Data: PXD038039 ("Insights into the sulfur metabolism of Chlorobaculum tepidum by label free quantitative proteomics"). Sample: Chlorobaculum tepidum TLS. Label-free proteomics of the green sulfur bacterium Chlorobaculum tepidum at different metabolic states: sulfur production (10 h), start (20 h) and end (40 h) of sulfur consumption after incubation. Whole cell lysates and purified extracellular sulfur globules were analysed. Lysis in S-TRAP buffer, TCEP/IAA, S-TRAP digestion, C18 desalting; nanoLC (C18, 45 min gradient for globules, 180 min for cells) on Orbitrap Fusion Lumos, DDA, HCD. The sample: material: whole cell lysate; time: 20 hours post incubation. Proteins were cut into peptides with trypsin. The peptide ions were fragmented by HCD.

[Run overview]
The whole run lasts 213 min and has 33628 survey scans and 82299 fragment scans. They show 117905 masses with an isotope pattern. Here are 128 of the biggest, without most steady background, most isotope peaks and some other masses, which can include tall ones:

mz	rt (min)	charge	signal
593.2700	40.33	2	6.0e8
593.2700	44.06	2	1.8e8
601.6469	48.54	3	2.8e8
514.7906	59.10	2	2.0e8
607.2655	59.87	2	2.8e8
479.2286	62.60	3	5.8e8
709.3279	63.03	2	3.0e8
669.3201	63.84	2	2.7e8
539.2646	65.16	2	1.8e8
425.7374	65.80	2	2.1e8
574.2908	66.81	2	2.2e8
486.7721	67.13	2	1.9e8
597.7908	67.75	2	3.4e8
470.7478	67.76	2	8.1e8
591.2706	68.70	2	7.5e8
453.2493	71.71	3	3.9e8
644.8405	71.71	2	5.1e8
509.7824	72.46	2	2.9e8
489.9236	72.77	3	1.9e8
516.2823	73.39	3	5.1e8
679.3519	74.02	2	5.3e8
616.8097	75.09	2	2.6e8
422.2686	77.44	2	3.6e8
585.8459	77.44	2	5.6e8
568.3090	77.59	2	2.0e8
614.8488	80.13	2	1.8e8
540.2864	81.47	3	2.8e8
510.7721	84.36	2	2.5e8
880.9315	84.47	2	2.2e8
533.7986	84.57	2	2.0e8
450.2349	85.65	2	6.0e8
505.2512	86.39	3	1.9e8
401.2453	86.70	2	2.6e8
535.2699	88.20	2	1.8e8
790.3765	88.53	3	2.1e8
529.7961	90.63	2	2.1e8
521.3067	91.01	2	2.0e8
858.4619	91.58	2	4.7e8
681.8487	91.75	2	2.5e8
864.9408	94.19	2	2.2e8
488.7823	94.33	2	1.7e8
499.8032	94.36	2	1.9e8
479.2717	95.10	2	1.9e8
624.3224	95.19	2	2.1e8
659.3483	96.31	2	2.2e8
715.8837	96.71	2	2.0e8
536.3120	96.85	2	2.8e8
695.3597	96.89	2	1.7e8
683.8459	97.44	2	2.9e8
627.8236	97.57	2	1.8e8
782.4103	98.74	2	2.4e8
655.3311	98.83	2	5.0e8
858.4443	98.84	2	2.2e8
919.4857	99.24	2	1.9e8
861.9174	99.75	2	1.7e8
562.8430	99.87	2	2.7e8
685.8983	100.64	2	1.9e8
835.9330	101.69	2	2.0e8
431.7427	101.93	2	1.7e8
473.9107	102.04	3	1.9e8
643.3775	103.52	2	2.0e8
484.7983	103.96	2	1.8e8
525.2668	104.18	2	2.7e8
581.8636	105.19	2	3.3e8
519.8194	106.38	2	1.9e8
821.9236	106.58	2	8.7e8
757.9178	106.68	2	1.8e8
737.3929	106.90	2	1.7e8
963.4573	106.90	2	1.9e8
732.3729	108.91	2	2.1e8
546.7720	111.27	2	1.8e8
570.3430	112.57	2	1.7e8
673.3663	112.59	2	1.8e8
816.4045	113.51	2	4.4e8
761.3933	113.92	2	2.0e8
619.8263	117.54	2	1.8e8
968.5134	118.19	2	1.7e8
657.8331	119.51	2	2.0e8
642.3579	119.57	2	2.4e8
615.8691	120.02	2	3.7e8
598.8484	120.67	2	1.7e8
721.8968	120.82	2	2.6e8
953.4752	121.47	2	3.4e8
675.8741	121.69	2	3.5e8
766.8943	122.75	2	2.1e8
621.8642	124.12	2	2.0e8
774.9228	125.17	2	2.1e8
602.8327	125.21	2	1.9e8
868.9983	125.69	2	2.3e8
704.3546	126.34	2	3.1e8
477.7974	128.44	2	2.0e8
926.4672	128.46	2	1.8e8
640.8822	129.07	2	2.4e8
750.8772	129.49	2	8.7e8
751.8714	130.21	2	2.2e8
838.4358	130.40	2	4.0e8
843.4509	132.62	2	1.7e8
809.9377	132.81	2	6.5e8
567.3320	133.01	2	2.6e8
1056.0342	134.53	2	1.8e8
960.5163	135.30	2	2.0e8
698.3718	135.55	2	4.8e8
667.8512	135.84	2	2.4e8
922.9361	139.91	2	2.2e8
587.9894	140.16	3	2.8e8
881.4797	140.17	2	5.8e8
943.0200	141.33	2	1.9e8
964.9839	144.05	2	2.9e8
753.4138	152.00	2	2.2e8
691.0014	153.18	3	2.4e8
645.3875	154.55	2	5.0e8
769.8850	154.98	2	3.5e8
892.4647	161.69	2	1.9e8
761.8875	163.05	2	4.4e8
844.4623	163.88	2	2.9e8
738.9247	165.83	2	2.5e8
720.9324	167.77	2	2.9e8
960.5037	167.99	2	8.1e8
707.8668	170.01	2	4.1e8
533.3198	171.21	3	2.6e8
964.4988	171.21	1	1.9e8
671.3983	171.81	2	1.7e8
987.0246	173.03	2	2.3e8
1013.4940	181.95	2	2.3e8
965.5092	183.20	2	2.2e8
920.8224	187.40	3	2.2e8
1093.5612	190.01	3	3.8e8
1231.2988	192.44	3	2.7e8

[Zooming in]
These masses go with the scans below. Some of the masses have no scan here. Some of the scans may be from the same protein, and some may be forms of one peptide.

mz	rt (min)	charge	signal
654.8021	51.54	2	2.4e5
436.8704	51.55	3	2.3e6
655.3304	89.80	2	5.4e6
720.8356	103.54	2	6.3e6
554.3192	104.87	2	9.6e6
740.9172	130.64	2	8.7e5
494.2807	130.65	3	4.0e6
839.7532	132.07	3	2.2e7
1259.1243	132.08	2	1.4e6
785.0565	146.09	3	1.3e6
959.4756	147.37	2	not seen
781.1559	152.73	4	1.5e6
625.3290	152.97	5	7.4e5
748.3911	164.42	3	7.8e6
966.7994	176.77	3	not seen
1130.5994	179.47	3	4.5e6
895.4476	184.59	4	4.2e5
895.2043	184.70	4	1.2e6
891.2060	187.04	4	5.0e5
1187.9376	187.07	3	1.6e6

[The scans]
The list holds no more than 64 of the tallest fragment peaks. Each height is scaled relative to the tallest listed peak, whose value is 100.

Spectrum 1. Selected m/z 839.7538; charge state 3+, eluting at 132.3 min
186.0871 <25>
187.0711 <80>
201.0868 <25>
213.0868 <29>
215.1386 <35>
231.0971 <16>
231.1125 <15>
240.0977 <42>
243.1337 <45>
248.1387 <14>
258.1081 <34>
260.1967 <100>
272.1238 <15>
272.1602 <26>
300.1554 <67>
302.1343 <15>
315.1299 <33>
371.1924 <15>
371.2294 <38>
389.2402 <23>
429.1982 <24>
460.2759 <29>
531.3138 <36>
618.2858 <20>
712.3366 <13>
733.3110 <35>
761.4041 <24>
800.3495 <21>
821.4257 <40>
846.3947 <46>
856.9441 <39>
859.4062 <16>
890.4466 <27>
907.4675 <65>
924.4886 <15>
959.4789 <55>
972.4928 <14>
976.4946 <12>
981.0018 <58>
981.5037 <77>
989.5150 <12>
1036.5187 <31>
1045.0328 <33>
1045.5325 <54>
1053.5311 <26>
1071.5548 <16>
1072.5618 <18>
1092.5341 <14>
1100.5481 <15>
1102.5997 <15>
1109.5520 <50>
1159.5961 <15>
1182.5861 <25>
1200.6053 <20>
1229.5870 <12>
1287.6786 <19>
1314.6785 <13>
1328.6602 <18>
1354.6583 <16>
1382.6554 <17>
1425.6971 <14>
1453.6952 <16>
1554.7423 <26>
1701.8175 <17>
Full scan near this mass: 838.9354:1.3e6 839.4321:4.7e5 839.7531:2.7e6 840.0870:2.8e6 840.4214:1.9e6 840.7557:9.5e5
Best match: DAIEQFTAGNRPDLVETEAAELK
Estimated probability: 99%
Alternatives: none close
Source protein: GatB/Yqey family protein (CT0607, Q8KES5)
Ions assigned:
186.0871 <25> <?>
187.0711 <80> <b2>
201.0868 <25> <int(EA)>
213.0868 <29> <int(PD)>
215.1386 <35> <int(IE-CO)>
231.0971 <16> <int(ET)>
231.1125 <15> <?>
240.0977 <42> <int(EQ-H2O)>
243.1337 <45> <int(IE)>
248.1387 <14> <?>
258.1081 <34> <int(EQ)>
260.1967 <100> <y2>
272.1238 <15> <int(EAA)>
272.1602 <26> <a3>
300.1554 <67> <b3>
302.1343 <15> <int(TEA)>
315.1299 <33> <?>
371.1924 <15> <int(IEQ)>
371.2294 <38> <y3-H2O>
389.2402 <23> <y3>
429.1982 <24> <b4>
460.2759 <29> <y4>
531.3138 <36> <y5>
618.2858 <20> <?>
712.3366 <13> <?>
733.3110 <35> <?>
761.4041 <24> <y7>
800.3495 <21> <?>
821.4257 <40> <y15(2+)>
846.3947 <46> <?>
856.9441 <39> <y16(2+)>
859.4062 <16> <?>
890.4466 <27> <y8>
907.4675 <65> <y17(2+)>
924.4886 <15> <?>
959.4789 <55> <?>
972.4928 <14> <y9-NH3>
976.4946 <12> <?>
981.0018 <58> <y18(2+)>
981.5037 <77> <y18(2+)+i>
989.5150 <12> <y9>
1036.5187 <31> <y19-NH3(2+)>
1045.0328 <33> <y19(2+)>
1045.5325 <54> <y19(2+)+i>
1053.5311 <26> <?>
1071.5548 <16> <?>
1072.5618 <18> <?>
1092.5341 <14> <?>
1100.5481 <15> <y20-H2O(2+)>
1102.5997 <15> <y10>
1109.5520 <50> <y20(2+)>
1159.5961 <15> <?>
1182.5861 <25> <?>
1200.6053 <20> <y11-NH3>
1229.5870 <12> <?>
1287.6786 <19> <?>
1314.6785 <13> <y12>
1328.6602 <18> <?>
1354.6583 <16> <?>
1382.6554 <17> <?>
1425.6971 <14> <?>
1453.6952 <16> <?>
1554.7423 <26> <?>
1701.8175 <17> <?>

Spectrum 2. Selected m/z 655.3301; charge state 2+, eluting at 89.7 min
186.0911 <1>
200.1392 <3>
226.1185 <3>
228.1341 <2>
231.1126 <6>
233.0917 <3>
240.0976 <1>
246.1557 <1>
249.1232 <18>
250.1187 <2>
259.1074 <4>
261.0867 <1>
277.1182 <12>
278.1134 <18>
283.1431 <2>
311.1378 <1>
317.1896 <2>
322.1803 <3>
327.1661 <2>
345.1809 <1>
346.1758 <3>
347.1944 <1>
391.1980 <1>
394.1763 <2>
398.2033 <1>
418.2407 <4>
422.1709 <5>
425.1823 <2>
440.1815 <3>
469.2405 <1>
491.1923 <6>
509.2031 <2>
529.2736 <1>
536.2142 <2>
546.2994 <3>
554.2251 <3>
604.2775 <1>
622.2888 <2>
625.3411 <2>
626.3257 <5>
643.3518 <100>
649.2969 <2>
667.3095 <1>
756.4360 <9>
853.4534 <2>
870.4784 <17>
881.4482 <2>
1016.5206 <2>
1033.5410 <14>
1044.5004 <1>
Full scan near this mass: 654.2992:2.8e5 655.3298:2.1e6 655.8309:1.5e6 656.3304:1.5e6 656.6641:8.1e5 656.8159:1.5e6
Best match: EFYNIPQTAAR
Estimated probability: 99%
Alternatives: none close
Source protein: S-adenosylmethionine:tRNA ribosyltransferase-isomerase (queA, Q8KEY7)
Ions assigned:
186.0911 <1> <?>
200.1392 <3> <int(NI-CO)>
226.1185 <3> <int(PQ)>
228.1341 <2> <int(NI)>
231.1126 <6> <?>
233.0917 <3> <?>
240.0976 <1> <?>
246.1557 <1> <y2>
249.1232 <18> <a2>
250.1187 <2> <int(YN-CO)>
259.1074 <4> <b2-H2O>
261.0867 <1> <?>
277.1182 <12> <b2>
278.1134 <18> <int(YN)>
283.1431 <2> <int(FY-CO)>
311.1378 <1> <int(FY)>
317.1896 <2> <y3>
322.1803 <3> <y6(2+)>
327.1661 <2> <int(PQT)>
345.1809 <1> <?>
346.1758 <3> <?>
347.1944 <1> <?>
391.1980 <1> <int(YNI)>
394.1763 <2> <?>
398.2033 <1> <int(PQTA)>
418.2407 <4> <y4>
422.1709 <5> <b3-H2O>
425.1823 <2> <int(FYN)>
440.1815 <3> <b3>
469.2405 <1> <int(PQTAA)>
491.1923 <6> <?>
509.2031 <2> <?>
529.2736 <1> <y5-NH3>
536.2142 <2> <b4-H2O>
546.2994 <3> <y5>
554.2251 <3> <b4>
604.2775 <1> <?>
622.2888 <2> <?>
625.3411 <2> <y6-H2O>
626.3257 <5> <y6-NH3>
643.3518 <100> <y6>
649.2969 <2> <b5-H2O>
667.3095 <1> <b5>
756.4360 <9> <y7>
853.4534 <2> <y8-NH3>
870.4784 <17> <y8>
881.4482 <2> <?>
1016.5206 <2> <y9-NH3>
1033.5410 <14> <y9>
1044.5004 <1> <?>

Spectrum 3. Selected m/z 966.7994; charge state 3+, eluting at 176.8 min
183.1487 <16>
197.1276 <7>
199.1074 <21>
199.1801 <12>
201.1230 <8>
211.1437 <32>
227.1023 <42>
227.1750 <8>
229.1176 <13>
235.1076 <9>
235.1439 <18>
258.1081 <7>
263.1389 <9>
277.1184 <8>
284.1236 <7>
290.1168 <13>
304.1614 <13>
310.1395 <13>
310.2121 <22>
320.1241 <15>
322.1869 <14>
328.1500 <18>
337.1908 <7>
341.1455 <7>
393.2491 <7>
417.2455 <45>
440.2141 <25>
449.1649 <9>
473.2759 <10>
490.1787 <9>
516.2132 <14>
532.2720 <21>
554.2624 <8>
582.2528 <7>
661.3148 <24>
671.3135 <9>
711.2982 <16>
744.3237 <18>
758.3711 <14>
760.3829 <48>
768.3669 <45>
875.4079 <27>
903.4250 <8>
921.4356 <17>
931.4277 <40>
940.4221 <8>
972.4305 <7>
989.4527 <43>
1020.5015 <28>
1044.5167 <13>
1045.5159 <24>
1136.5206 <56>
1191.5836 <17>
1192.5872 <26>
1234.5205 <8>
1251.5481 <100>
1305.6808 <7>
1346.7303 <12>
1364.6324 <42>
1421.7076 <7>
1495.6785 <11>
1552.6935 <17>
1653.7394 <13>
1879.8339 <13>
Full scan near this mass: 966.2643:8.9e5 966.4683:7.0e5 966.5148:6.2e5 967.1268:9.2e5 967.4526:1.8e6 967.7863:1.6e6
Best match: LIESGFTQEVSSEADIFIYPGYEFR with an M+1 precursor
Estimated probability: 85%
Alternatives: LIESGFTQ(deam)EVSSEADIFIYPGYEFR (5%)
Source protein: S-adenosylmethionine:tRNA ribosyltransferase-isomerase (queA, Q8KEY7)
Ions assigned (best match):
183.1487 <16> <?>
197.1276 <7> <?>
199.1074 <21> <?>
199.1801 <12> <a2>
201.1230 <8> <?>
211.1437 <32> <?>
227.1023 <42> <?>
227.1750 <8> <b2>
229.1176 <13> <?>
235.1076 <9> <?>
235.1439 <18> <?>
258.1081 <7> <?>
263.1389 <9> <?>
277.1184 <8> <?>
284.1236 <7> <?>
290.1168 <13> <?>
304.1614 <13> <?>
310.1395 <13> <?>
310.2121 <22> <?>
320.1241 <15> <?>
322.1869 <14> <y2>
328.1500 <18> <?>
337.1908 <7> <?>
341.1455 <7> <?>
393.2491 <7> <?>
417.2455 <45> <?>
440.2141 <25> <?>
449.1649 <9> <?>
473.2759 <10> <?>
490.1787 <9> <?>
516.2132 <14> <?>
532.2720 <21> <?>
554.2624 <8> <?>
582.2528 <7> <?>
661.3148 <24> <?>
671.3135 <9> <y5>
711.2982 <16> <?>
744.3237 <18> <?>
758.3711 <14> <?>
760.3829 <48> <?>
768.3669 <45> <y6>
875.4079 <27> <?>
903.4250 <8> <?>
921.4356 <17> <?>
931.4277 <40> <y7>
940.4221 <8> <?>
972.4305 <7> <?>
989.4527 <43> <?>
1020.5015 <28> <?>
1044.5167 <13> <y8>
1045.5159 <24> <y8+i>
1136.5206 <56> <?>
1191.5836 <17> <b11>
1192.5872 <26> <b11+i>
1234.5205 <8> <?>
1251.5481 <100> <?>
1305.6808 <7> <?>
1346.7303 <12> <?>
1364.6324 <42> <?>
1421.7076 <7> <?>
1495.6785 <11> <?>
1552.6935 <17> <?>
1653.7394 <13> <?>
1879.8339 <13> <?>

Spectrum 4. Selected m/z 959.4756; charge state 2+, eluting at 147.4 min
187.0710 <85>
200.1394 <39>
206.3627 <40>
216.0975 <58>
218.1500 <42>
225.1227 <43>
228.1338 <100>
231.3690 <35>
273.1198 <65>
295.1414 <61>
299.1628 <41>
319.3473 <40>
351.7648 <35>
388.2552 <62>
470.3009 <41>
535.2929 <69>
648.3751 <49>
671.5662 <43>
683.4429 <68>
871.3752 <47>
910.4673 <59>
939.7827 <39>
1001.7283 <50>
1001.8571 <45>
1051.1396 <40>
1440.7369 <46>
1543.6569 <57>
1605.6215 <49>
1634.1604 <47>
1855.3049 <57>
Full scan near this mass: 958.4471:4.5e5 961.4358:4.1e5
Best match: GELNEEQELEVLM(ox)GLAK
Estimated probability: 90%
Alternatives: none close
Source protein: GatB/Yqey family protein (CT0607, Q8KES5)
Ions assigned:
187.0710 <85> <b2>
200.1394 <39> <y2-H2O>
206.3627 <40> <?>
216.0975 <58> <?>
218.1500 <42> <y2>
225.1227 <43> <?>
228.1338 <100> <?>
231.3690 <35> <?>
273.1198 <65> <?>
295.1414 <61> <?>
299.1628 <41> <?>
319.3473 <40> <?>
351.7648 <35> <?>
388.2552 <62> <y4>
470.3009 <41> <?>
535.2929 <69> <y5>
648.3751 <49> <y6>
671.5662 <43> <?>
683.4429 <68> <y7-CH4SO>
871.3752 <47> <?>
910.4673 <59> <?>
939.7827 <39> <?>
1001.7283 <50> <?>
1001.8571 <45> <?>
1051.1396 <40> <?>
1440.7369 <46> <?>
1543.6569 <57> <?>
1605.6215 <49> <?>
1634.1604 <47> <?>
1855.3049 <57> <?>

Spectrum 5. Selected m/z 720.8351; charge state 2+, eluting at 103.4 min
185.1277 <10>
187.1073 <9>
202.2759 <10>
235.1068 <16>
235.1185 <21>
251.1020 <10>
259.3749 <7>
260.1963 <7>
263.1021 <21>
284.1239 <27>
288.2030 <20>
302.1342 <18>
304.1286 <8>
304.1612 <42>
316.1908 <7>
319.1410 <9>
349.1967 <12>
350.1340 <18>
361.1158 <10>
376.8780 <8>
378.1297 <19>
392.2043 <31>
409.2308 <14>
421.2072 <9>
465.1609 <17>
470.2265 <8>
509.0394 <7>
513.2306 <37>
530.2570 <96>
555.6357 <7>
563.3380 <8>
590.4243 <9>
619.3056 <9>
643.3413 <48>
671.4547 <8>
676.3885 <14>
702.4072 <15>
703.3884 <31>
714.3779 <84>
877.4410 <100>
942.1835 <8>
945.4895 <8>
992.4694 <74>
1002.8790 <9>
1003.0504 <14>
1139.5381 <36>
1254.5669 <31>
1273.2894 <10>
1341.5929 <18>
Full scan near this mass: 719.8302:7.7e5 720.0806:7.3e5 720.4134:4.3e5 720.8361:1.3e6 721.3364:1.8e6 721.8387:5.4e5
Best match: VSDFDYALPEER
Estimated probability: 99%
Alternatives: none close
Source protein: S-adenosylmethionine:tRNA ribosyltransferase-isomerase (queA, Q8KEY7)
Ions assigned:
185.1277 <10> <int(AL)>
187.1073 <9> <b2>
202.2759 <10> <?>
235.1068 <16> <int(YA)>
235.1185 <21> <?>
251.1020 <10> <?>
259.3749 <7> <?>
260.1963 <7> <?>
263.1021 <21> <int(DF)>
284.1239 <27> <b3-H2O>
288.2030 <20> <?>
302.1342 <18> <b3>
304.1286 <8> <?>
304.1612 <42> <y2>
316.1908 <7> <?>
319.1410 <9> <?>
349.1967 <12> <?>
350.1340 <18> <int(SDF)>
361.1158 <10> <?>
376.8780 <8> <?>
378.1297 <19> <int(DFD)>
392.2043 <31> <?>
409.2308 <14> <?>
421.2072 <9> <?>
465.1609 <17> <int(SDFD)>
470.2265 <8> <?>
509.0394 <7> <?>
513.2306 <37> <y4-NH3>
530.2570 <96> <y4>
555.6357 <7> <?>
563.3380 <8> <?>
590.4243 <9> <?>
619.3056 <9> <?>
643.3413 <48> <y5>
671.4547 <8> <?>
676.3885 <14> <?>
702.4072 <15> <?>
703.3884 <31> <?>
714.3779 <84> <y6>
877.4410 <100> <y7>
942.1835 <8> <?>
945.4895 <8> <?>
992.4694 <74> <y8>
1002.8790 <9> <?>
1003.0504 <14> <?>
1139.5381 <36> <y9>
1254.5669 <31> <y10>
1273.2894 <10> <?>
1341.5929 <18> <y11>

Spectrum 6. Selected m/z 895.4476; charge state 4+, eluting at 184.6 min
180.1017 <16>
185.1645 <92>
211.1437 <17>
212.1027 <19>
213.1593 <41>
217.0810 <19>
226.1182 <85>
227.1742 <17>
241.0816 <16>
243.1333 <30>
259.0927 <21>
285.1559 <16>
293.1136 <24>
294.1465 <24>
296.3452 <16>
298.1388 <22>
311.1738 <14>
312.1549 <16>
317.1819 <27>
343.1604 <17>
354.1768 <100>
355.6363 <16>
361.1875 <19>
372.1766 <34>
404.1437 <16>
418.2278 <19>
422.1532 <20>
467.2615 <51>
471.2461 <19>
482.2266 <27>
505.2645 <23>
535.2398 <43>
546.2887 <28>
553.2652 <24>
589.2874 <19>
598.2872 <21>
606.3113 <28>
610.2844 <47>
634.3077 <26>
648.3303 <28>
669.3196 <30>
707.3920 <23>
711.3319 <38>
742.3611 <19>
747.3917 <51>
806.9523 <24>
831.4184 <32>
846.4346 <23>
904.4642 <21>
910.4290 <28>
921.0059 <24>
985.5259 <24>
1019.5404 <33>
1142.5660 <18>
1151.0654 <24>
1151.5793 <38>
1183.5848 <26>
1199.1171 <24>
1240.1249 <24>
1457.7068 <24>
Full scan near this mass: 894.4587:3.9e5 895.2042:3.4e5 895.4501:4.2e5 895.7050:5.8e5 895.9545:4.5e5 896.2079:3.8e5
Best match: VLEEYLPQQ(deam)LSDEEVEAAIREIIAQTGATSM(ox)K
Estimated probability: 35%
Alternatives: VLEEYLPQ(deam)QLSDEEVEAAIREIIAQTGATSM(ox)K (30%); VLEEYLPQQLSDEEVEAAIREIIAQTGATSM(ox)K with an M+1 precursor (15%); VLEEYLPQQLSDEEVEAAIREIIAQ(deam)TGATSM(ox)K (5%)
Source protein: GatB/Yqey family protein (CT0607, Q8KES5)
Ions assigned (best match):
180.1017 <16> <?>
185.1645 <92> <a2>
211.1437 <17> <?>
212.1027 <19> <?>
213.1593 <41> <b2>
217.0810 <19> <?>
226.1182 <85> <?>
227.1742 <17> <?>
241.0816 <16> <?>
243.1333 <30> <?>
259.0927 <21> <?>
285.1559 <16> <?>
293.1136 <24> <?>
294.1465 <24> <y2>
296.3452 <16> <?>
298.1388 <22> <?>
311.1738 <14> <?>
312.1549 <16> <?>
317.1819 <27> <y3-CH4SO>
343.1604 <17> <?>
354.1768 <100> <?>
355.6363 <16> <?>
361.1875 <19> <?>
372.1766 <34> <int(LEE)>
404.1437 <16> <int(EEY-H2O)>
418.2278 <19> <y4-CH4SO>
422.1532 <20> <int(EEY)>
467.2615 <51> <?>
471.2461 <19> <b4>
482.2266 <27> <y4>
505.2645 <23> <?>
535.2398 <43> <int(LEEY)>
546.2887 <28> <y6-CH4SO>
553.2652 <24> <y5>
589.2874 <19> <?>
598.2872 <21> <?>
606.3113 <28> <a5>
610.2844 <47> <y6>
634.3077 <26> <b5>
648.3303 <28> <?>
669.3196 <30> <?>
707.3920 <23> <?>
711.3319 <38> <y7>
742.3611 <19> <?>
747.3917 <51> <b6>
806.9523 <24> <?>
831.4184 <32> <?>
846.4346 <23> <y9-CH4SO>
904.4642 <21> <?>
910.4290 <28> <y9>
921.0059 <24> <?>
985.5259 <24> <?>
1019.5404 <33> <?>
1142.5660 <18> <?>
1151.0654 <24> <?>
1151.5793 <38> <?>
1183.5848 <26> <?>
1199.1171 <24> <?>
1240.1249 <24> <?>
1457.7068 <24> <?>

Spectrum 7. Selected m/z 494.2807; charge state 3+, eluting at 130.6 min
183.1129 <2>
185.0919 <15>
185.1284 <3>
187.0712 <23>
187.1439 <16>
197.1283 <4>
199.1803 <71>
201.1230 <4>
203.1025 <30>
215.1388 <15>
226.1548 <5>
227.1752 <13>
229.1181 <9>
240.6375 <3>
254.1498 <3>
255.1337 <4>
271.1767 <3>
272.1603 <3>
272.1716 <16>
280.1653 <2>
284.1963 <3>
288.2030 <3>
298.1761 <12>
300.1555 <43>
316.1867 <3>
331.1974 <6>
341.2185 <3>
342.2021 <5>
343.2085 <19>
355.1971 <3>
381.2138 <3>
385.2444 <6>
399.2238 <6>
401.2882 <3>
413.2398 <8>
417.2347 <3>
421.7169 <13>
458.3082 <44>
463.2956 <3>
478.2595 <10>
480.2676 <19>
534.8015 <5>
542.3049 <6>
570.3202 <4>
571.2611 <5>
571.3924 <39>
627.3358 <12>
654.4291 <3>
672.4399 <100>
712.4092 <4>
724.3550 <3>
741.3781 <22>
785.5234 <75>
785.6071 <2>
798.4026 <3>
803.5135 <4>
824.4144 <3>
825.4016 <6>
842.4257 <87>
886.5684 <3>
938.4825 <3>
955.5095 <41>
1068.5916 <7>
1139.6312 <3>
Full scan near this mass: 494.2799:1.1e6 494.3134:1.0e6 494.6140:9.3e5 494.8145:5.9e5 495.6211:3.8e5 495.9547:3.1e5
Best match: IIDALITNFHAPR
Estimated probability: 99%
Alternatives: none close
Source protein: S-adenosylmethionine:tRNA ribosyltransferase-isomerase (queA, Q8KEY7)
Ions assigned:
183.1129 <2> <?>
185.0919 <15> <?>
185.1284 <3> <int(AL)>
187.0712 <23> <int(DA)>
187.1439 <16> <int(IT-CO)>
197.1283 <4> <int(IT-H2O)>
199.1803 <71> <a2>
201.1230 <4> <int(ID-CO)>
203.1025 <30> <?>
215.1388 <15> <int(IT)>
226.1548 <5> <?>
227.1752 <13> <b2>
229.1181 <9> <int(ID)>
240.6375 <3> <y4(2+)>
254.1498 <3> <?>
255.1337 <4> <?>
271.1767 <3> <?>
272.1603 <3> <?>
272.1716 <16> <y2>
280.1653 <2> <?>
284.1963 <3> <?>
288.2030 <3> <?>
298.1761 <12> <?>
300.1555 <43> <int(IDA)>
316.1867 <3> <?>
331.1974 <6> <?>
341.2185 <3> <?>
342.2021 <5> <b3>
343.2085 <19> <y3>
355.1971 <3> <?>
381.2138 <3> <?>
385.2444 <6> <a4>
399.2238 <6> <?>
401.2882 <3> <?>
413.2398 <8> <b4>
417.2347 <3> <?>
421.7169 <13> <y7(2+)>
458.3082 <44> <?>
463.2956 <3> <?>
478.2595 <10> <y8(2+)>
480.2676 <19> <y4>
534.8015 <5> <y9(2+)>
542.3049 <6> <?>
570.3202 <4> <y10(2+)>
571.2611 <5> <?>
571.3924 <39> <?>
627.3358 <12> <y5>
654.4291 <3> <?>
672.4399 <100> <?>
712.4092 <4> <?>
724.3550 <3> <y6-NH3>
741.3781 <22> <y6>
785.5234 <75> <?>
785.6071 <2> <?>
798.4026 <3> <?>
803.5135 <4> <?>
824.4144 <3> <y7-H2O>
825.4016 <6> <y7-NH3>
842.4257 <87> <y7>
886.5684 <3> <?>
938.4825 <3> <y8-NH3>
955.5095 <41> <y8>
1068.5916 <7> <y9>
1139.6312 <3> <y10>
Probably mixed in: TTITLGLLR, 2+, precursor 494.31. Ions: b2 203.1025, y2 288.2030, b3 316.1867, y3 401.2882, b4 417.2347, y4 458.3082, y5 571.3924, y6 672.4399, y7 785.5234, y8 886.5684

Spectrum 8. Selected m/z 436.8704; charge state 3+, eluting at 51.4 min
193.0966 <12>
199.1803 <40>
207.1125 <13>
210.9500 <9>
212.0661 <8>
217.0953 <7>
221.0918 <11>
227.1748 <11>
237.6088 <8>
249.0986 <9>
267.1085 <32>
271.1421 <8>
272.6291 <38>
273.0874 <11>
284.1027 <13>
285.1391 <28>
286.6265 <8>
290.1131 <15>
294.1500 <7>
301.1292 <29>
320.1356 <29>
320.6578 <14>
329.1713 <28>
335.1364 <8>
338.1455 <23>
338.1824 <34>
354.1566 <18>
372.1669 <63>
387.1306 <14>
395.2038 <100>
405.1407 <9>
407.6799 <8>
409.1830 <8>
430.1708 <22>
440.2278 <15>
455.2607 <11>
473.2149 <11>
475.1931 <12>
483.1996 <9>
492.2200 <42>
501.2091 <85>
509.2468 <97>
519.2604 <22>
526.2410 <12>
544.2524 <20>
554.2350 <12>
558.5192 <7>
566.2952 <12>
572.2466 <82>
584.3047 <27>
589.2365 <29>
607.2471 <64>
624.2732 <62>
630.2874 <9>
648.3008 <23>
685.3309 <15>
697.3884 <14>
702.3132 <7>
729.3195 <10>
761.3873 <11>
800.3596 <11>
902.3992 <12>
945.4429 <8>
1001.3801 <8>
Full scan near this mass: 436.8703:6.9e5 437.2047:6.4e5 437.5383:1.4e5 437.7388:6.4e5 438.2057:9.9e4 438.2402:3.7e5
Best match: AYHEALDNGYR
Estimated probability: 99%
Alternatives: none close
Source protein: S-adenosylmethionine:tRNA ribosyltransferase-isomerase (queA, Q8KEY7)
Ions assigned:
193.0966 <12> <int(GY-CO)>
199.1803 <40> <?>
207.1125 <13> <a2>
210.9500 <9> <?>
212.0661 <8> <?>
217.0953 <7> <b2-H2O>
221.0918 <11> <int(GY)>
227.1748 <11> <?>
237.6088 <8> <?>
249.0986 <9> <int(HE-H2O)>
267.1085 <32> <int(HE)>
271.1421 <8> <?>
272.6291 <38> <?>
273.0874 <11> <?>
284.1027 <13> <?>
285.1391 <28> <?>
286.6265 <8> <b5(2+)>
290.1131 <15> <?>
294.1500 <7> <?>
301.1292 <29> <int(YH)>
320.1356 <29> <int(HEA-H2O)>
320.6578 <14> <?>
329.1713 <28> <?>
335.1364 <8> <int(NGY)>
338.1455 <23> <int(HEA)>
338.1824 <34> <y2>
354.1566 <18> <b3-H2O>
372.1669 <63> <b3>
387.1306 <14> <?>
395.2038 <100> <y3>
405.1407 <9> <?>
407.6799 <8> <?>
409.1830 <8> <?>
430.1708 <22> <int(YHE)>
440.2278 <15> <?>
455.2607 <11> <?>
473.2149 <11> <a4>
475.1931 <12> <?>
483.1996 <9> <b4-H2O>
492.2200 <42> <y4-NH3>
501.2091 <85> <b4>
509.2468 <97> <y4>
519.2604 <22> <?>
526.2410 <12> <?>
544.2524 <20> <a5>
554.2350 <12> <b5-H2O>
558.5192 <7> <?>
566.2952 <12> <?>
572.2466 <82> <b5>
584.3047 <27> <?>
589.2365 <29> <?>
607.2471 <64> <y5-NH3>
624.2732 <62> <y5>
630.2874 <9> <?>
648.3008 <23> <?>
685.3309 <15> <b6>
697.3884 <14> <?>
702.3132 <7> <?>
729.3195 <10> <?>
761.3873 <11> <?>
800.3596 <11> <b7>
902.3992 <12> <?>
945.4429 <8> <?>
1001.3801 <8> <?>

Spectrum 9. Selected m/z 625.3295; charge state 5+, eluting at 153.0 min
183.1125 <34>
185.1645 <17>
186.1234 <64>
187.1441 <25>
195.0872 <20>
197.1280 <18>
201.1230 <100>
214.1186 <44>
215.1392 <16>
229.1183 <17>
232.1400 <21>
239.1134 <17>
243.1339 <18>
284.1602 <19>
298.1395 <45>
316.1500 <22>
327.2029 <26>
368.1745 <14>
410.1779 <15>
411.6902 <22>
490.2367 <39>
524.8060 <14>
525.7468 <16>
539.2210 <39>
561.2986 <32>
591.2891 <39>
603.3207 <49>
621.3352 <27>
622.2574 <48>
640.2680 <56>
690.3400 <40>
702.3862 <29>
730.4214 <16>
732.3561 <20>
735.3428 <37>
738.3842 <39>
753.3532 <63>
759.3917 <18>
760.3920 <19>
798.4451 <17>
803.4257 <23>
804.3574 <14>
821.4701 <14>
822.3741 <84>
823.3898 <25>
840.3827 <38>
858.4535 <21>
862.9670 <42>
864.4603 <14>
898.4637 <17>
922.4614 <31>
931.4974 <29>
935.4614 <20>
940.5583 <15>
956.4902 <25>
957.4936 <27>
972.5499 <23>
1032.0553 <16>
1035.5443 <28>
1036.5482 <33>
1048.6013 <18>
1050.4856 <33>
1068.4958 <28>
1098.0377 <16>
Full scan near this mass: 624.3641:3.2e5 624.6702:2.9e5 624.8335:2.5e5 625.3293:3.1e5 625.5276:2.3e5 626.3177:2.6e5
Best match: ATGSITHSAYASLHEELRPGDLLVLNNSR with an M+1 precursor
Estimated probability: 90%
Alternatives: none close
Source protein: S-adenosylmethionine:tRNA ribosyltransferase-isomerase (queA, Q8KEY7)
Ions assigned:
183.1125 <34> <?>
185.1645 <17> <?>
186.1234 <64> <?>
187.1441 <25> <?>
195.0872 <20> <?>
197.1280 <18> <?>
201.1230 <100> <?>
214.1186 <44> <?>
215.1392 <16> <?>
229.1183 <17> <?>
232.1400 <21> <?>
239.1134 <17> <?>
243.1339 <18> <?>
284.1602 <19> <?>
298.1395 <45> <?>
316.1500 <22> <?>
327.2029 <26> <?>
368.1745 <14> <?>
410.1779 <15> <?>
411.6902 <22> <?>
490.2367 <39> <y4>
524.8060 <14> <?>
525.7468 <16> <?>
539.2210 <39> <?>
561.2986 <32> <?>
591.2891 <39> <?>
603.3207 <49> <y5>
621.3352 <27> <y16(3+)>
622.2574 <48> <?>
640.2680 <56> <?>
690.3400 <40> <b14-H2O(2+)>
702.3862 <29> <y6>
730.4214 <16> <?>
732.3561 <20> <?>
735.3428 <37> <?>
738.3842 <39> <?>
753.3532 <63> <?>
759.3917 <18> <?>
760.3920 <19> <?>
798.4451 <17> <y14(2+)>
803.4257 <23> <?>
804.3574 <14> <?>
821.4701 <14> <?>
822.3741 <84> <?>
823.3898 <25> <?>
840.3827 <38> <?>
858.4535 <21> <?>
862.9670 <42> <y15(2+)>
864.4603 <14> <?>
898.4637 <17> <?>
922.4614 <31> <?>
931.4974 <29> <y16(2+)>
935.4614 <20> <?>
940.5583 <15> <?>
956.4902 <25> <?>
957.4936 <27> <?>
972.5499 <23> <?>
1032.0553 <16> <?>
1035.5443 <28> <?>
1036.5482 <33> <?>
1048.6013 <18> <?>
1050.4856 <33> <?>
1068.4958 <28> <?>
1098.0377 <16> <?>

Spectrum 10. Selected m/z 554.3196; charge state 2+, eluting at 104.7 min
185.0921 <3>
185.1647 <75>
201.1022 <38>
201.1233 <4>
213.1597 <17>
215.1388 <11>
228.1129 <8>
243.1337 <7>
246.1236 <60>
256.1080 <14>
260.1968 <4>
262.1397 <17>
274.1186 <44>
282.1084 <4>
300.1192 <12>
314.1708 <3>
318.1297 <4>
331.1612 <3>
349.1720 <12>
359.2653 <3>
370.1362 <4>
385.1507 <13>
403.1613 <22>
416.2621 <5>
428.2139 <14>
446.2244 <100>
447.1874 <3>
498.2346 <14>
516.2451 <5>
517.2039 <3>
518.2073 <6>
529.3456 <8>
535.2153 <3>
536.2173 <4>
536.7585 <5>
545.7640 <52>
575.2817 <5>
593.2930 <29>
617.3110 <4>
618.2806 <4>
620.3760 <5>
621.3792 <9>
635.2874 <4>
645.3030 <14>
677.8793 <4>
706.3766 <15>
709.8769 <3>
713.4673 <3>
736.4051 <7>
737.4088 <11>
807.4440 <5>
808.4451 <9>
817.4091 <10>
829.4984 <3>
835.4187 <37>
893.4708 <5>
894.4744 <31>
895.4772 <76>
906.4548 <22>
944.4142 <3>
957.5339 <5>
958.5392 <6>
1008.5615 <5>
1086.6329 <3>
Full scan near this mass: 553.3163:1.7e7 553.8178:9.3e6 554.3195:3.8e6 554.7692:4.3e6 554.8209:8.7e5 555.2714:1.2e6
Best match: none found

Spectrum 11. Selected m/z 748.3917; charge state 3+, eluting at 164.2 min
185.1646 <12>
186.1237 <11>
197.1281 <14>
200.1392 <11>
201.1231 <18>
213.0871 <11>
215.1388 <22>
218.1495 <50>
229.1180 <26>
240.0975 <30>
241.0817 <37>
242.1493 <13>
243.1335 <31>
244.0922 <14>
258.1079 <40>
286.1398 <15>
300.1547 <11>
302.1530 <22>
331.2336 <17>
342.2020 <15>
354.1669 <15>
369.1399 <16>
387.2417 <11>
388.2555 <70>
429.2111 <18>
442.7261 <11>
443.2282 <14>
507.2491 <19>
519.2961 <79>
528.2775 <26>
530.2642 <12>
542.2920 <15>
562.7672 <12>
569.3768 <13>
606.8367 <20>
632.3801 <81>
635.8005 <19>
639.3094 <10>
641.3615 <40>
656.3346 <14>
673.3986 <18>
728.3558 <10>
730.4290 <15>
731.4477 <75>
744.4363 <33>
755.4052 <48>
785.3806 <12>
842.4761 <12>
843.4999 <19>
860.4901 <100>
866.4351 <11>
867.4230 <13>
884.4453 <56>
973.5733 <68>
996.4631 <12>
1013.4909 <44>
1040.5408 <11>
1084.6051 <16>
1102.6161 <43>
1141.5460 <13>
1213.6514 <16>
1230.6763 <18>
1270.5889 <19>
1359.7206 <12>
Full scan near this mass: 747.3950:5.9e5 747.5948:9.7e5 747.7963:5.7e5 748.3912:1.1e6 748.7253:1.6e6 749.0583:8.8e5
Against scan 4, the neutral mass is about 325.22 Da heavier. Shared peaks include that scan's y2 and y4. Moved by the same mass: that scan's y5 to 860.4901 (y8 here), y6 to 973.5733 (y9 here).
Best match: VGGKGELNEEQELEVLMGLAK
Estimated probability: 99%
Alternatives: none close
Source protein: GatB/Yqey family protein (CT0607, Q8KES5)
Ions assigned:
185.1646 <12> <?>
186.1237 <11> <a3>
197.1281 <14> <?>
200.1392 <11> <y2-H2O>
201.1231 <18> <y2-NH3>
213.0871 <11> <?>
215.1388 <22> <int(EL-CO)>
218.1495 <50> <y2>
229.1180 <26> <int(EV)>
240.0975 <30> <int(EQ-H2O)>
241.0817 <37> <?>
242.1493 <13> <int(GLA)>
243.1335 <31> <int(EL)>
244.0922 <14> <int(NE)>
258.1079 <40> <int(EQ)>
286.1398 <15> <?>
300.1547 <11> <int(GEL)>
302.1530 <22> <int(LMG)>
331.2336 <17> <y3>
342.2020 <15> <int(LEV)>
354.1669 <15> <?>
369.1399 <16> <?>
387.2417 <11> <?>
388.2555 <70> <y4>
429.2111 <18> <?>
442.7261 <11> <b9(2+)>
443.2282 <14> <?>
507.2491 <19> <b10(2+)>
519.2961 <79> <y5>
528.2775 <26> <b6>
530.2642 <12> <?>
542.2920 <15> <?>
562.7672 <12> <b11-NH3(2+)>
569.3768 <13> <?>
606.8367 <20> <y11-H2O(2+)>
632.3801 <81> <y6>
635.8005 <19> <b12(2+)>
639.3094 <10> <?>
641.3615 <40> <b7>
656.3346 <14> <?>
673.3986 <18> <?>
728.3558 <10> <?>
730.4290 <15> <?>
731.4477 <75> <y7>
744.4363 <33> <?>
755.4052 <48> <b8>
785.3806 <12> <?>
842.4761 <12> <y8-H2O>
843.4999 <19> <?>
860.4901 <100> <y8>
866.4351 <11> <b9-H2O>
867.4230 <13> <b9-NH3>
884.4453 <56> <b9>
973.5733 <68> <y9>
996.4631 <12> <b10-NH3>
1013.4909 <44> <b10>
1040.5408 <11> <?>
1084.6051 <16> <y10-H2O>
1102.6161 <43> <y10>
1141.5460 <13> <b11>
1213.6514 <16> <y11-NH3>
1230.6763 <18> <y11>
1270.5889 <19> <b12>
1359.7206 <12> <y12>

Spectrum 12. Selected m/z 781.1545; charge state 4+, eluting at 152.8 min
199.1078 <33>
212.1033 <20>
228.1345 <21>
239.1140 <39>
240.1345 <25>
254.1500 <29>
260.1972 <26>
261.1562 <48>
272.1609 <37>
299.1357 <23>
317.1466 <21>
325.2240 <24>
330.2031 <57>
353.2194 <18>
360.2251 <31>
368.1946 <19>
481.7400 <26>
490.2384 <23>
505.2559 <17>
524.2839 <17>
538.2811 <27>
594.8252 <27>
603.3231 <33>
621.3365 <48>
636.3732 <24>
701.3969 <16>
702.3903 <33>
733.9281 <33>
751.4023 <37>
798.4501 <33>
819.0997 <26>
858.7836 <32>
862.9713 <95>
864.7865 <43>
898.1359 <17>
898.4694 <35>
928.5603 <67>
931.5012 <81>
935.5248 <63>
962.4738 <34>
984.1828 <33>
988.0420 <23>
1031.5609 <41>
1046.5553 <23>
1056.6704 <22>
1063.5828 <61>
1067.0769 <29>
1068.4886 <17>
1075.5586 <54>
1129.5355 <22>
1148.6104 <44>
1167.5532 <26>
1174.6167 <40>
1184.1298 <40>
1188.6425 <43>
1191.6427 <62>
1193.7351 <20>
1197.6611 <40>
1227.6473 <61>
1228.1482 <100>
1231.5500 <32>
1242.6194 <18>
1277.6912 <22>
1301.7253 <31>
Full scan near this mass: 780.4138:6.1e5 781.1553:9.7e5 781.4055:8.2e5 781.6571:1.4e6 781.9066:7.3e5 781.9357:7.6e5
Best match: ATGSITHSAYASLHEELRPGDLLVLNNSR
Estimated probability: 99%
Alternatives: none close
Source protein: S-adenosylmethionine:tRNA ribosyltransferase-isomerase (queA, Q8KEY7)
Ions assigned:
199.1078 <33> <?>
212.1033 <20> <b3-H2O>
228.1345 <21> <?>
239.1140 <39> <?>
240.1345 <25> <?>
254.1500 <29> <?>
260.1972 <26> <?>
261.1562 <48> <?>
272.1609 <37> <?>
299.1357 <23> <b4-H2O>
317.1466 <21> <b4>
325.2240 <24> <?>
330.2031 <57> <?>
353.2194 <18> <?>
360.2251 <31> <?>
368.1946 <19> <?>
481.7400 <26> <?>
490.2384 <23> <y4>
505.2559 <17> <?>
524.2839 <17> <?>
538.2811 <27> <?>
594.8252 <27> <?>
603.3231 <33> <y5>
621.3365 <48> <y16(3+)>
636.3732 <24> <?>
701.3969 <16> <?>
702.3903 <33> <y6>
733.9281 <33> <y13(2+)>
751.4023 <37> <?>
798.4501 <33> <y14(2+)>
819.0997 <26> <?>
858.7836 <32> <?>
862.9713 <95> <y15(2+)>
864.7865 <43> <?>
898.1359 <17> <y24(3+)>
898.4694 <35> <y24(3+)+i>
928.5603 <67> <y8>
931.5012 <81> <y16(2+)>
935.5248 <63> <?>
962.4738 <34> <?>
984.1828 <33> <?>
988.0420 <23> <y17(2+)>
1031.5609 <41> <y18(2+)>
1046.5553 <23> <?>
1056.6704 <22> <?>
1063.5828 <61> <?>
1067.0769 <29> <y19(2+)>
1068.4886 <17> <?>
1075.5586 <54> <?>
1129.5355 <22> <b12-H2O>
1148.6104 <44> <y20(2+)>
1167.5532 <26> <?>
1174.6167 <40> <?>
1184.1298 <40> <y21(2+)>
1188.6425 <43> <?>
1191.6427 <62> <?>
1193.7351 <20> <?>
1197.6611 <40> <y11>
1227.6473 <61> <y22(2+)>
1228.1482 <100> <y22(2+)+i>
1231.5500 <32> <?>
1242.6194 <18> <b13-H2O>
1277.6912 <22> <?>
1301.7253 <31> <?>
Probably mixed in: IGTVQQAIDYIVNK, 2+, precursor 781.43. Ions: y2 261.1562, b3 272.1609, y3 360.2251, y5 636.3732, y6 751.4023, y8 935.5248, y9 1063.5828, y10 1191.6427

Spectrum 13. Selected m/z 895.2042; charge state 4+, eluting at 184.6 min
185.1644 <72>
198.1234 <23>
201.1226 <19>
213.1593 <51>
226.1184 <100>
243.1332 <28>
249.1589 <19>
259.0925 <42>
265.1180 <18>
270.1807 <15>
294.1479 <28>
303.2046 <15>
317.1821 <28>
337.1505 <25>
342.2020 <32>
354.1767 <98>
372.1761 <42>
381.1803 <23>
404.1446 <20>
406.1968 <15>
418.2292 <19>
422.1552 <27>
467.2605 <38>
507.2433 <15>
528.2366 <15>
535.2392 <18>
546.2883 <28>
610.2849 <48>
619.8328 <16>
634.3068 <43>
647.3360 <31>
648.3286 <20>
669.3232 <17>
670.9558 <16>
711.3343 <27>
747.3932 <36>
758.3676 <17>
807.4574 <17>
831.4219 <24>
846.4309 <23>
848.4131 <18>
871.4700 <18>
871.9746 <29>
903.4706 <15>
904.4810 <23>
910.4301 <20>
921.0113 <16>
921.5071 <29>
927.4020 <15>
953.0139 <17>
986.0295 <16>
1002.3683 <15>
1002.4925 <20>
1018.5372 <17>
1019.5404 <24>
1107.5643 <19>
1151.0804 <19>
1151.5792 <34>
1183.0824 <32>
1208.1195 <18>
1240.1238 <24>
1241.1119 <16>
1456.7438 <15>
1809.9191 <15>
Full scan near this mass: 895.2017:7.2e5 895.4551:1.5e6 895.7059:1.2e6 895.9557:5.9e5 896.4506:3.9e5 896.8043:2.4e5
Best match: VLEEYLPQQLSDEEVEAAIREIIAQTGATSM(ox)K
Estimated probability: 90%
Alternatives: none close
Source protein: GatB/Yqey family protein (CT0607, Q8KES5)
Ions assigned:
185.1644 <72> <a2>
198.1234 <23> <?>
201.1226 <19> <?>
213.1593 <51> <b2>
226.1184 <100> <?>
243.1332 <28> <?>
249.1589 <19> <?>
259.0925 <42> <?>
265.1180 <18> <?>
270.1807 <15> <?>
294.1479 <28> <y2>
303.2046 <15> <?>
317.1821 <28> <y3-CH4SO>
337.1505 <25> <?>
342.2020 <32> <b3>
354.1767 <98> <int(PQQ)>
372.1761 <42> <int(LEE)>
381.1803 <23> <y3>
404.1446 <20> <int(EEY-H2O)>
406.1968 <15> <int(EYL)>
418.2292 <19> <y4-CH4SO>
422.1552 <27> <int(EEY)>
467.2605 <38> <int(LPQQ)>
507.2433 <15> <?>
528.2366 <15> <?>
535.2392 <18> <int(LEEY)>
546.2883 <28> <y6-CH4SO>
610.2849 <48> <y6>
619.8328 <16> <?>
634.3068 <43> <b5>
647.3360 <31> <y7-CH4SO>
648.3286 <20> <?>
669.3232 <17> <int(PQQLSD)>
670.9558 <16> <?>
711.3343 <27> <y7>
747.3932 <36> <b6>
758.3676 <17> <?>
807.4574 <17> <?>
831.4219 <24> <?>
846.4309 <23> <y9-CH4SO>
848.4131 <18> <?>
871.4700 <18> <y17-CH4SO(2+)>
871.9746 <29> <y17-CH4SO(2+)+i>
903.4706 <15> <y17(2+)>
904.4810 <23> <?>
910.4301 <20> <y9>
921.0113 <16> <y18-CH4SO(2+)>
921.5071 <29> <y18-CH4SO(2+)+i>
927.4020 <15> <?>
953.0139 <17> <y18(2+)>
986.0295 <16> <?>
1002.3683 <15> <?>
1002.4925 <20> <?>
1018.5372 <17> <?>
1019.5404 <24> <?>
1107.5643 <19> <?>
1151.0804 <19> <y22-CH4SO(2+)>
1151.5792 <34> <y22-CH4SO(2+)+i>
1183.0824 <32> <y22(2+)>
1208.1195 <18> <?>
1240.1238 <24> <?>
1241.1119 <16> <?>
1456.7438 <15> <?>
1809.9191 <15> <?>

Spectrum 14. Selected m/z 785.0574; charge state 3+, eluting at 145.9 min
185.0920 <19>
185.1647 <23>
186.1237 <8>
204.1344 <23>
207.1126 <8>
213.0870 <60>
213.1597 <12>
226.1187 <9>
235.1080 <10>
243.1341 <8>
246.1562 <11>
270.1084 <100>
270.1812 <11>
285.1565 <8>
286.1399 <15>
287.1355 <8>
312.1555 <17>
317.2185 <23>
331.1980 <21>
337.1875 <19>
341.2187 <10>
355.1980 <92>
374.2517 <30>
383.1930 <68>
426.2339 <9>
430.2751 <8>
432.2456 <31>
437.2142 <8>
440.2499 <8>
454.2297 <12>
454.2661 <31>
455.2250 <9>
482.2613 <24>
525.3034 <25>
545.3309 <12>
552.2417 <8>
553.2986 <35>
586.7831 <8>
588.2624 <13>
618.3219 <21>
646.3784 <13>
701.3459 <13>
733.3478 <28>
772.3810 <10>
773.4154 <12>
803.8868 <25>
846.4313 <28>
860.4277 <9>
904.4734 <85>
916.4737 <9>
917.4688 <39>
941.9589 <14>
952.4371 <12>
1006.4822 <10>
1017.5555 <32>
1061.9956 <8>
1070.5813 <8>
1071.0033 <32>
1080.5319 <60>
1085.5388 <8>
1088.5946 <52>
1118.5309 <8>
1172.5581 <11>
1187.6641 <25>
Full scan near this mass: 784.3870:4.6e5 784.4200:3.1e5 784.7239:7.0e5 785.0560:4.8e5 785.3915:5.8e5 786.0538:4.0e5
Best match: VLEEYLPQQLSDEEVEAAIR + a sodium ion in place of a proton (+21.982 Da) (site open)
Estimated probability: 40%
Alternatives: none close
Source protein: GatB/Yqey family protein (CT0607, Q8KES5), if the peptide is right
Ions assigned:
185.0920 <19> <?>
185.1647 <23> <a2>
186.1237 <8> <?>
204.1344 <23> <?>
207.1126 <8> <?>
213.0870 <60> <?>
213.1597 <12> <b2>
226.1187 <9> <?>
235.1080 <10> <?>
243.1341 <8> <?>
246.1562 <11> <?>
270.1084 <100> <?>
270.1812 <11> <?>
285.1565 <8> <?>
286.1399 <15> <?>
287.1355 <8> <?>
312.1555 <17> <?>
317.2185 <23> <?>
331.1980 <21> <?>
337.1875 <19> <?>
341.2187 <10> <?>
355.1980 <92> <?>
374.2517 <30> <?>
383.1930 <68> <?>
426.2339 <9> <?>
430.2751 <8> <y4>
432.2456 <31> <?>
437.2142 <8> <?>
440.2499 <8> <?>
454.2297 <12> <?>
454.2661 <31> <?>
455.2250 <9> <?>
482.2613 <24> <?>
525.3034 <25> <?>
545.3309 <12> <?>
552.2417 <8> <?>
553.2986 <35> <?>
586.7831 <8> <?>
588.2624 <13> <?>
618.3219 <21> <?>
646.3784 <13> <?>
701.3459 <13> <?>
733.3478 <28> <?>
772.3810 <10> <?>
773.4154 <12> <?>
803.8868 <25> <y14(2+)>
846.4313 <28> <?>
860.4277 <9> <y15(2+)>
904.4734 <85> <?>
916.4737 <9> <y8>
917.4688 <39> <?>
941.9589 <14> <y16(2+)>
952.4371 <12> <?>
1006.4822 <10> <y17(2+)>
1017.5555 <32> <?>
1061.9956 <8> <y18-H2O(2+)>
1070.5813 <8> <?>
1071.0033 <32> <y18(2+)>
1080.5319 <60> <?>
1085.5388 <8> <?>
1088.5946 <52> <?>
1118.5309 <8> <y19-H2O(2+)>
1172.5581 <11> <?>
1187.6641 <25> <?>

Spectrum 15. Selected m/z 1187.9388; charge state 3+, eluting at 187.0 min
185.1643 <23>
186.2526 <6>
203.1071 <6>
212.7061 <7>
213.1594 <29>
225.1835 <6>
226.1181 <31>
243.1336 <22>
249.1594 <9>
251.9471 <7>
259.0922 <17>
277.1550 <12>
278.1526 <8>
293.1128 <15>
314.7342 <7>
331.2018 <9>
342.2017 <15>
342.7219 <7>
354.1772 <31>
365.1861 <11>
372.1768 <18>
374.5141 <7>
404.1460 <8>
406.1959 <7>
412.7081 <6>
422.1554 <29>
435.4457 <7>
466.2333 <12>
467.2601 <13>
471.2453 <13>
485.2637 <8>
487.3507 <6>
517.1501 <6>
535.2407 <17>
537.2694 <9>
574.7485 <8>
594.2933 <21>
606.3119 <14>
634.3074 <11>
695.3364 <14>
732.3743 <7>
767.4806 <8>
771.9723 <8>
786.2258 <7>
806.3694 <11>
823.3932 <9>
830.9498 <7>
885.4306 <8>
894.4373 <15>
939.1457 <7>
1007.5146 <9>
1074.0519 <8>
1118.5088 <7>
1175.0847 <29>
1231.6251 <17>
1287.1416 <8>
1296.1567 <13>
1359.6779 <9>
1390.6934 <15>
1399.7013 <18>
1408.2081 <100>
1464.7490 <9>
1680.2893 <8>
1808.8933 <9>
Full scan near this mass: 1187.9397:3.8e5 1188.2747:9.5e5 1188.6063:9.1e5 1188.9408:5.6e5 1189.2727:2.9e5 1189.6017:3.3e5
Against scan 13, this peptide measures about 15.99 Da lighter. Recurring here: scan 13's b2, b3 and b5. Shifted by that mass: scan 13's y2 to 278.1526, y3 to 365.1861, y6 to 594.2933, y7 to 695.3364, y9 to 894.4373.
Best match: VLEEYLPQQLSDEEVEAAIREIIAQTGATSMK
Estimated probability: 99%
Alternatives: none close
Source protein: GatB/Yqey family protein (CT0607, Q8KES5)
Ions assigned:
185.1643 <23> <a2>
186.2526 <6> <?>
203.1071 <6> <?>
212.7061 <7> <?>
213.1594 <29> <b2>
225.1835 <6> <?>
226.1181 <31> <int(PQ)>
243.1336 <22> <int(LE)>
249.1594 <9> <int(YL-CO)>
251.9471 <7> <?>
259.0922 <17> <int(EE)>
277.1550 <12> <int(YL)>
278.1526 <8> <y2>
293.1128 <15> <int(EY)>
314.7342 <7> <?>
331.2018 <9> <?>
342.2017 <15> <b3>
342.7219 <7> <?>
354.1772 <31> <int(PQQ)>
365.1861 <11> <y3>
372.1768 <18> <int(LEE)>
374.5141 <7> <?>
404.1460 <8> <int(EEY-H2O)>
406.1959 <7> <int(EYL)>
412.7081 <6> <?>
422.1554 <29> <int(EEY)>
435.4457 <7> <?>
466.2333 <12> <y4>
467.2601 <13> <int(LPQQ)>
471.2453 <13> <b4>
485.2637 <8> <?>
487.3507 <6> <?>
517.1501 <6> <?>
535.2407 <17> <int(LEEY)>
537.2694 <9> <y5>
574.7485 <8> <?>
594.2933 <21> <y6>
606.3119 <14> <a5>
634.3074 <11> <b5>
695.3364 <14> <y7>
732.3743 <7> <?>
767.4806 <8> <?>
771.9723 <8> <?>
786.2258 <7> <?>
806.3694 <11> <y8-NH3>
823.3932 <9> <y8>
830.9498 <7> <y16(2+)>
885.4306 <8> <?>
894.4373 <15> <y9>
939.1457 <7> <?>
1007.5146 <9> <y10>
1074.0519 <8> <y20(2+)>
1118.5088 <7> <?>
1175.0847 <29> <y22(2+)>
1231.6251 <17> <y23(2+)>
1287.1416 <8> <y24-NH3(2+)>
1296.1567 <13> <?>
1359.6779 <9> <y25(2+)>
1390.6934 <15> <?>
1399.7013 <18> <y26-NH3(2+)>
1408.2081 <100> <y26(2+)>
1464.7490 <9> <y27(2+)>
1680.2893 <8> <?>
1808.8933 <9> <?>

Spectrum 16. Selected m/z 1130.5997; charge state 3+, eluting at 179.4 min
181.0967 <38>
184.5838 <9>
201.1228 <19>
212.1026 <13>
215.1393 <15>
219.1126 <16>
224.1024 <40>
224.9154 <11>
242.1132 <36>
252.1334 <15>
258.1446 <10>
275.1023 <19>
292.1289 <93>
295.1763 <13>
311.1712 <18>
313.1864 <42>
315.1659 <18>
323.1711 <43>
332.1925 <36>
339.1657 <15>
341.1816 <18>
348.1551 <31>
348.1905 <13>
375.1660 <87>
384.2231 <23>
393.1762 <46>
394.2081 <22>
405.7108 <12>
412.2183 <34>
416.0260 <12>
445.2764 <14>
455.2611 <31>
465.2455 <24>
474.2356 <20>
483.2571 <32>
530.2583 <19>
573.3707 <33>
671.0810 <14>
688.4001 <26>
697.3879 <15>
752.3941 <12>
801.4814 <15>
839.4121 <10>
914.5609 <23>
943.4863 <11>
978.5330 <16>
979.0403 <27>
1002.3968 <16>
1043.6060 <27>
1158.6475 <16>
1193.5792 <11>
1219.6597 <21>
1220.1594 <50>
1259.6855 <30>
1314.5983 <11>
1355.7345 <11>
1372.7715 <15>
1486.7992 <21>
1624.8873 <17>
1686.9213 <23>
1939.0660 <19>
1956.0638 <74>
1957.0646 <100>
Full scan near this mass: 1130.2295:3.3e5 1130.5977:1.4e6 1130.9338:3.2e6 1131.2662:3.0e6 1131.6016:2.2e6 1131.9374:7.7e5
Best match: YQTVFAELPGSVAAPTASLNLTDELLDKINAK
Estimated probability: 99%
Alternatives: none close
Source protein: S-adenosylmethionine:tRNA ribosyltransferase-isomerase (queA, Q8KEY7)
Ions assigned:
181.0967 <38> <?>
184.5838 <9> <?>
201.1228 <19> <y2-NH3>
212.1026 <13> <?>
215.1393 <15> <int(LT)>
219.1126 <16> <int(FA)>
224.1024 <40> <int(PGS-H2O)>
224.9154 <11> <?>
242.1132 <36> <int(PGS)>
252.1334 <15> <?>
258.1446 <10> <int(SVA)>
275.1023 <19> <b2-NH3>
292.1289 <93> <b2>
295.1763 <13> <?>
311.1712 <18> <?>
313.1864 <42> <?>
315.1659 <18> <y3-NH3>
323.1711 <43> <?>
332.1925 <36> <y3>
339.1657 <15> <?>
341.1816 <18> <int(PGSV)>
348.1551 <31> <int(FAE)>
348.1905 <13> <int(TVF)>
375.1660 <87> <b3-H2O>
384.2231 <23> <?>
393.1762 <46> <b3>
394.2081 <22> <?>
405.7108 <12> <?>
412.2183 <34> <int(PGSVA)>
416.0260 <12> <?>
445.2764 <14> <y4>
455.2611 <31> <?>
465.2455 <24> <?>
474.2356 <20> <b4-H2O>
483.2571 <32> <int(PGSVAA)>
530.2583 <19> <?>
573.3707 <33> <y5>
671.0810 <14> <?>
688.4001 <26> <y6>
697.3879 <15> <?>
752.3941 <12> <?>
801.4814 <15> <y7>
839.4121 <10> <?>
914.5609 <23> <y8>
943.4863 <11> <?>
978.5330 <16> <y18(2+)>
979.0403 <27> <y18(2+)+i>
1002.3968 <16> <?>
1043.6060 <27> <y9>
1158.6475 <16> <y10>
1193.5792 <11> <b11>
1219.6597 <21> <y24(2+)>
1220.1594 <50> <y24(2+)+i>
1259.6855 <30> <y11>
1314.5983 <11> <?>
1355.7345 <11> <y12-NH3>
1372.7715 <15> <y12>
1486.7992 <21> <y13>
1624.8873 <17> <?>
1686.9213 <23> <y15>
1939.0660 <19> <?>
1956.0638 <74> <y18>
1957.0646 <100> <y18+i>

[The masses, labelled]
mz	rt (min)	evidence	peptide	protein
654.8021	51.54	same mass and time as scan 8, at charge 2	AYHEALDNGYR	queA
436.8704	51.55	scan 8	AYHEALDNGYR	queA
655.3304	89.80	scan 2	EFYNIPQTAAR	queA
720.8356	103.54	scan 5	VSDFDYALPEER	queA
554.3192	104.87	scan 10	not assigned	-
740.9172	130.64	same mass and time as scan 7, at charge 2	IIDALITNFHAPR	queA
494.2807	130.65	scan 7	IIDALITNFHAPR	queA
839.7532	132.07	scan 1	DAIEQFTAGNRPDLVETEAAELK	GatB/Yqey family protein (Q8KES5)
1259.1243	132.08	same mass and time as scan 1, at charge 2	DAIEQFTAGNRPDLVETEAAELK	GatB/Yqey family protein (Q8KES5)
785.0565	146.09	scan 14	VLEEYLPQQLSDEEVEAAIR + a sodium ion in place of a proton (+21.982 Da) (site open) (only a guess)	GatB/Yqey family protein (Q8KES5), if the peptide is right
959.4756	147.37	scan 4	GELNEEQELEVLM(ox)GLAK	GatB/Yqey family protein (Q8KES5)
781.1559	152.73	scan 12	ATGSITHSAYASLHEELRPGDLLVLNNSR	queA
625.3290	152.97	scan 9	ATGSITHSAYASLHEELRPGDLLVLNNSR with an M+1 precursor	queA
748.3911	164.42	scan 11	VGGKGELNEEQELEVLMGLAK	GatB/Yqey family protein (Q8KES5)
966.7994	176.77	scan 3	LIESGFTQEVSSEADIFIYPGYEFR with an M+1 precursor	queA
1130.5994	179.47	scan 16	YQTVFAELPGSVAAPTASLNLTDELLDKINAK	queA
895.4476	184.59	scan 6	VLEEYLPQQ(deam)LSDEEVEAAIREIIAQTGATSM(ox)K (uncertain)	GatB/Yqey family protein (Q8KES5)
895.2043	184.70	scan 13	VLEEYLPQQLSDEEVEAAIREIIAQTGATSM(ox)K	GatB/Yqey family protein (Q8KES5)
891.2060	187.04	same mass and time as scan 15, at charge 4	VLEEYLPQQLSDEEVEAAIREIIAQTGATSMK	GatB/Yqey family protein (Q8KES5)
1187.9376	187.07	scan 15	VLEEYLPQQLSDEEVEAAIREIIAQTGATSMK	GatB/Yqey family protein (Q8KES5)

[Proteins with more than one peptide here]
- Scans 1, 4, 6, 11, 13 and 15: 4 peptides of GatB/Yqey family protein (CT0607, Q8KES5). These scans cover residues 42-62 and 66-120 of its 152 residues. Scan 14 may belong here too.
- Scans 2, 3, 5, 7, 8, 9, 12 and 16: 7 peptides of S-adenosylmethionine:tRNA ribosyltransferase-isomerase (queA, Q8KEY7). These scans cover residues 3-14, 34-62, 160-191, 223-233, 263-300 and 319-329 of its 340 residues.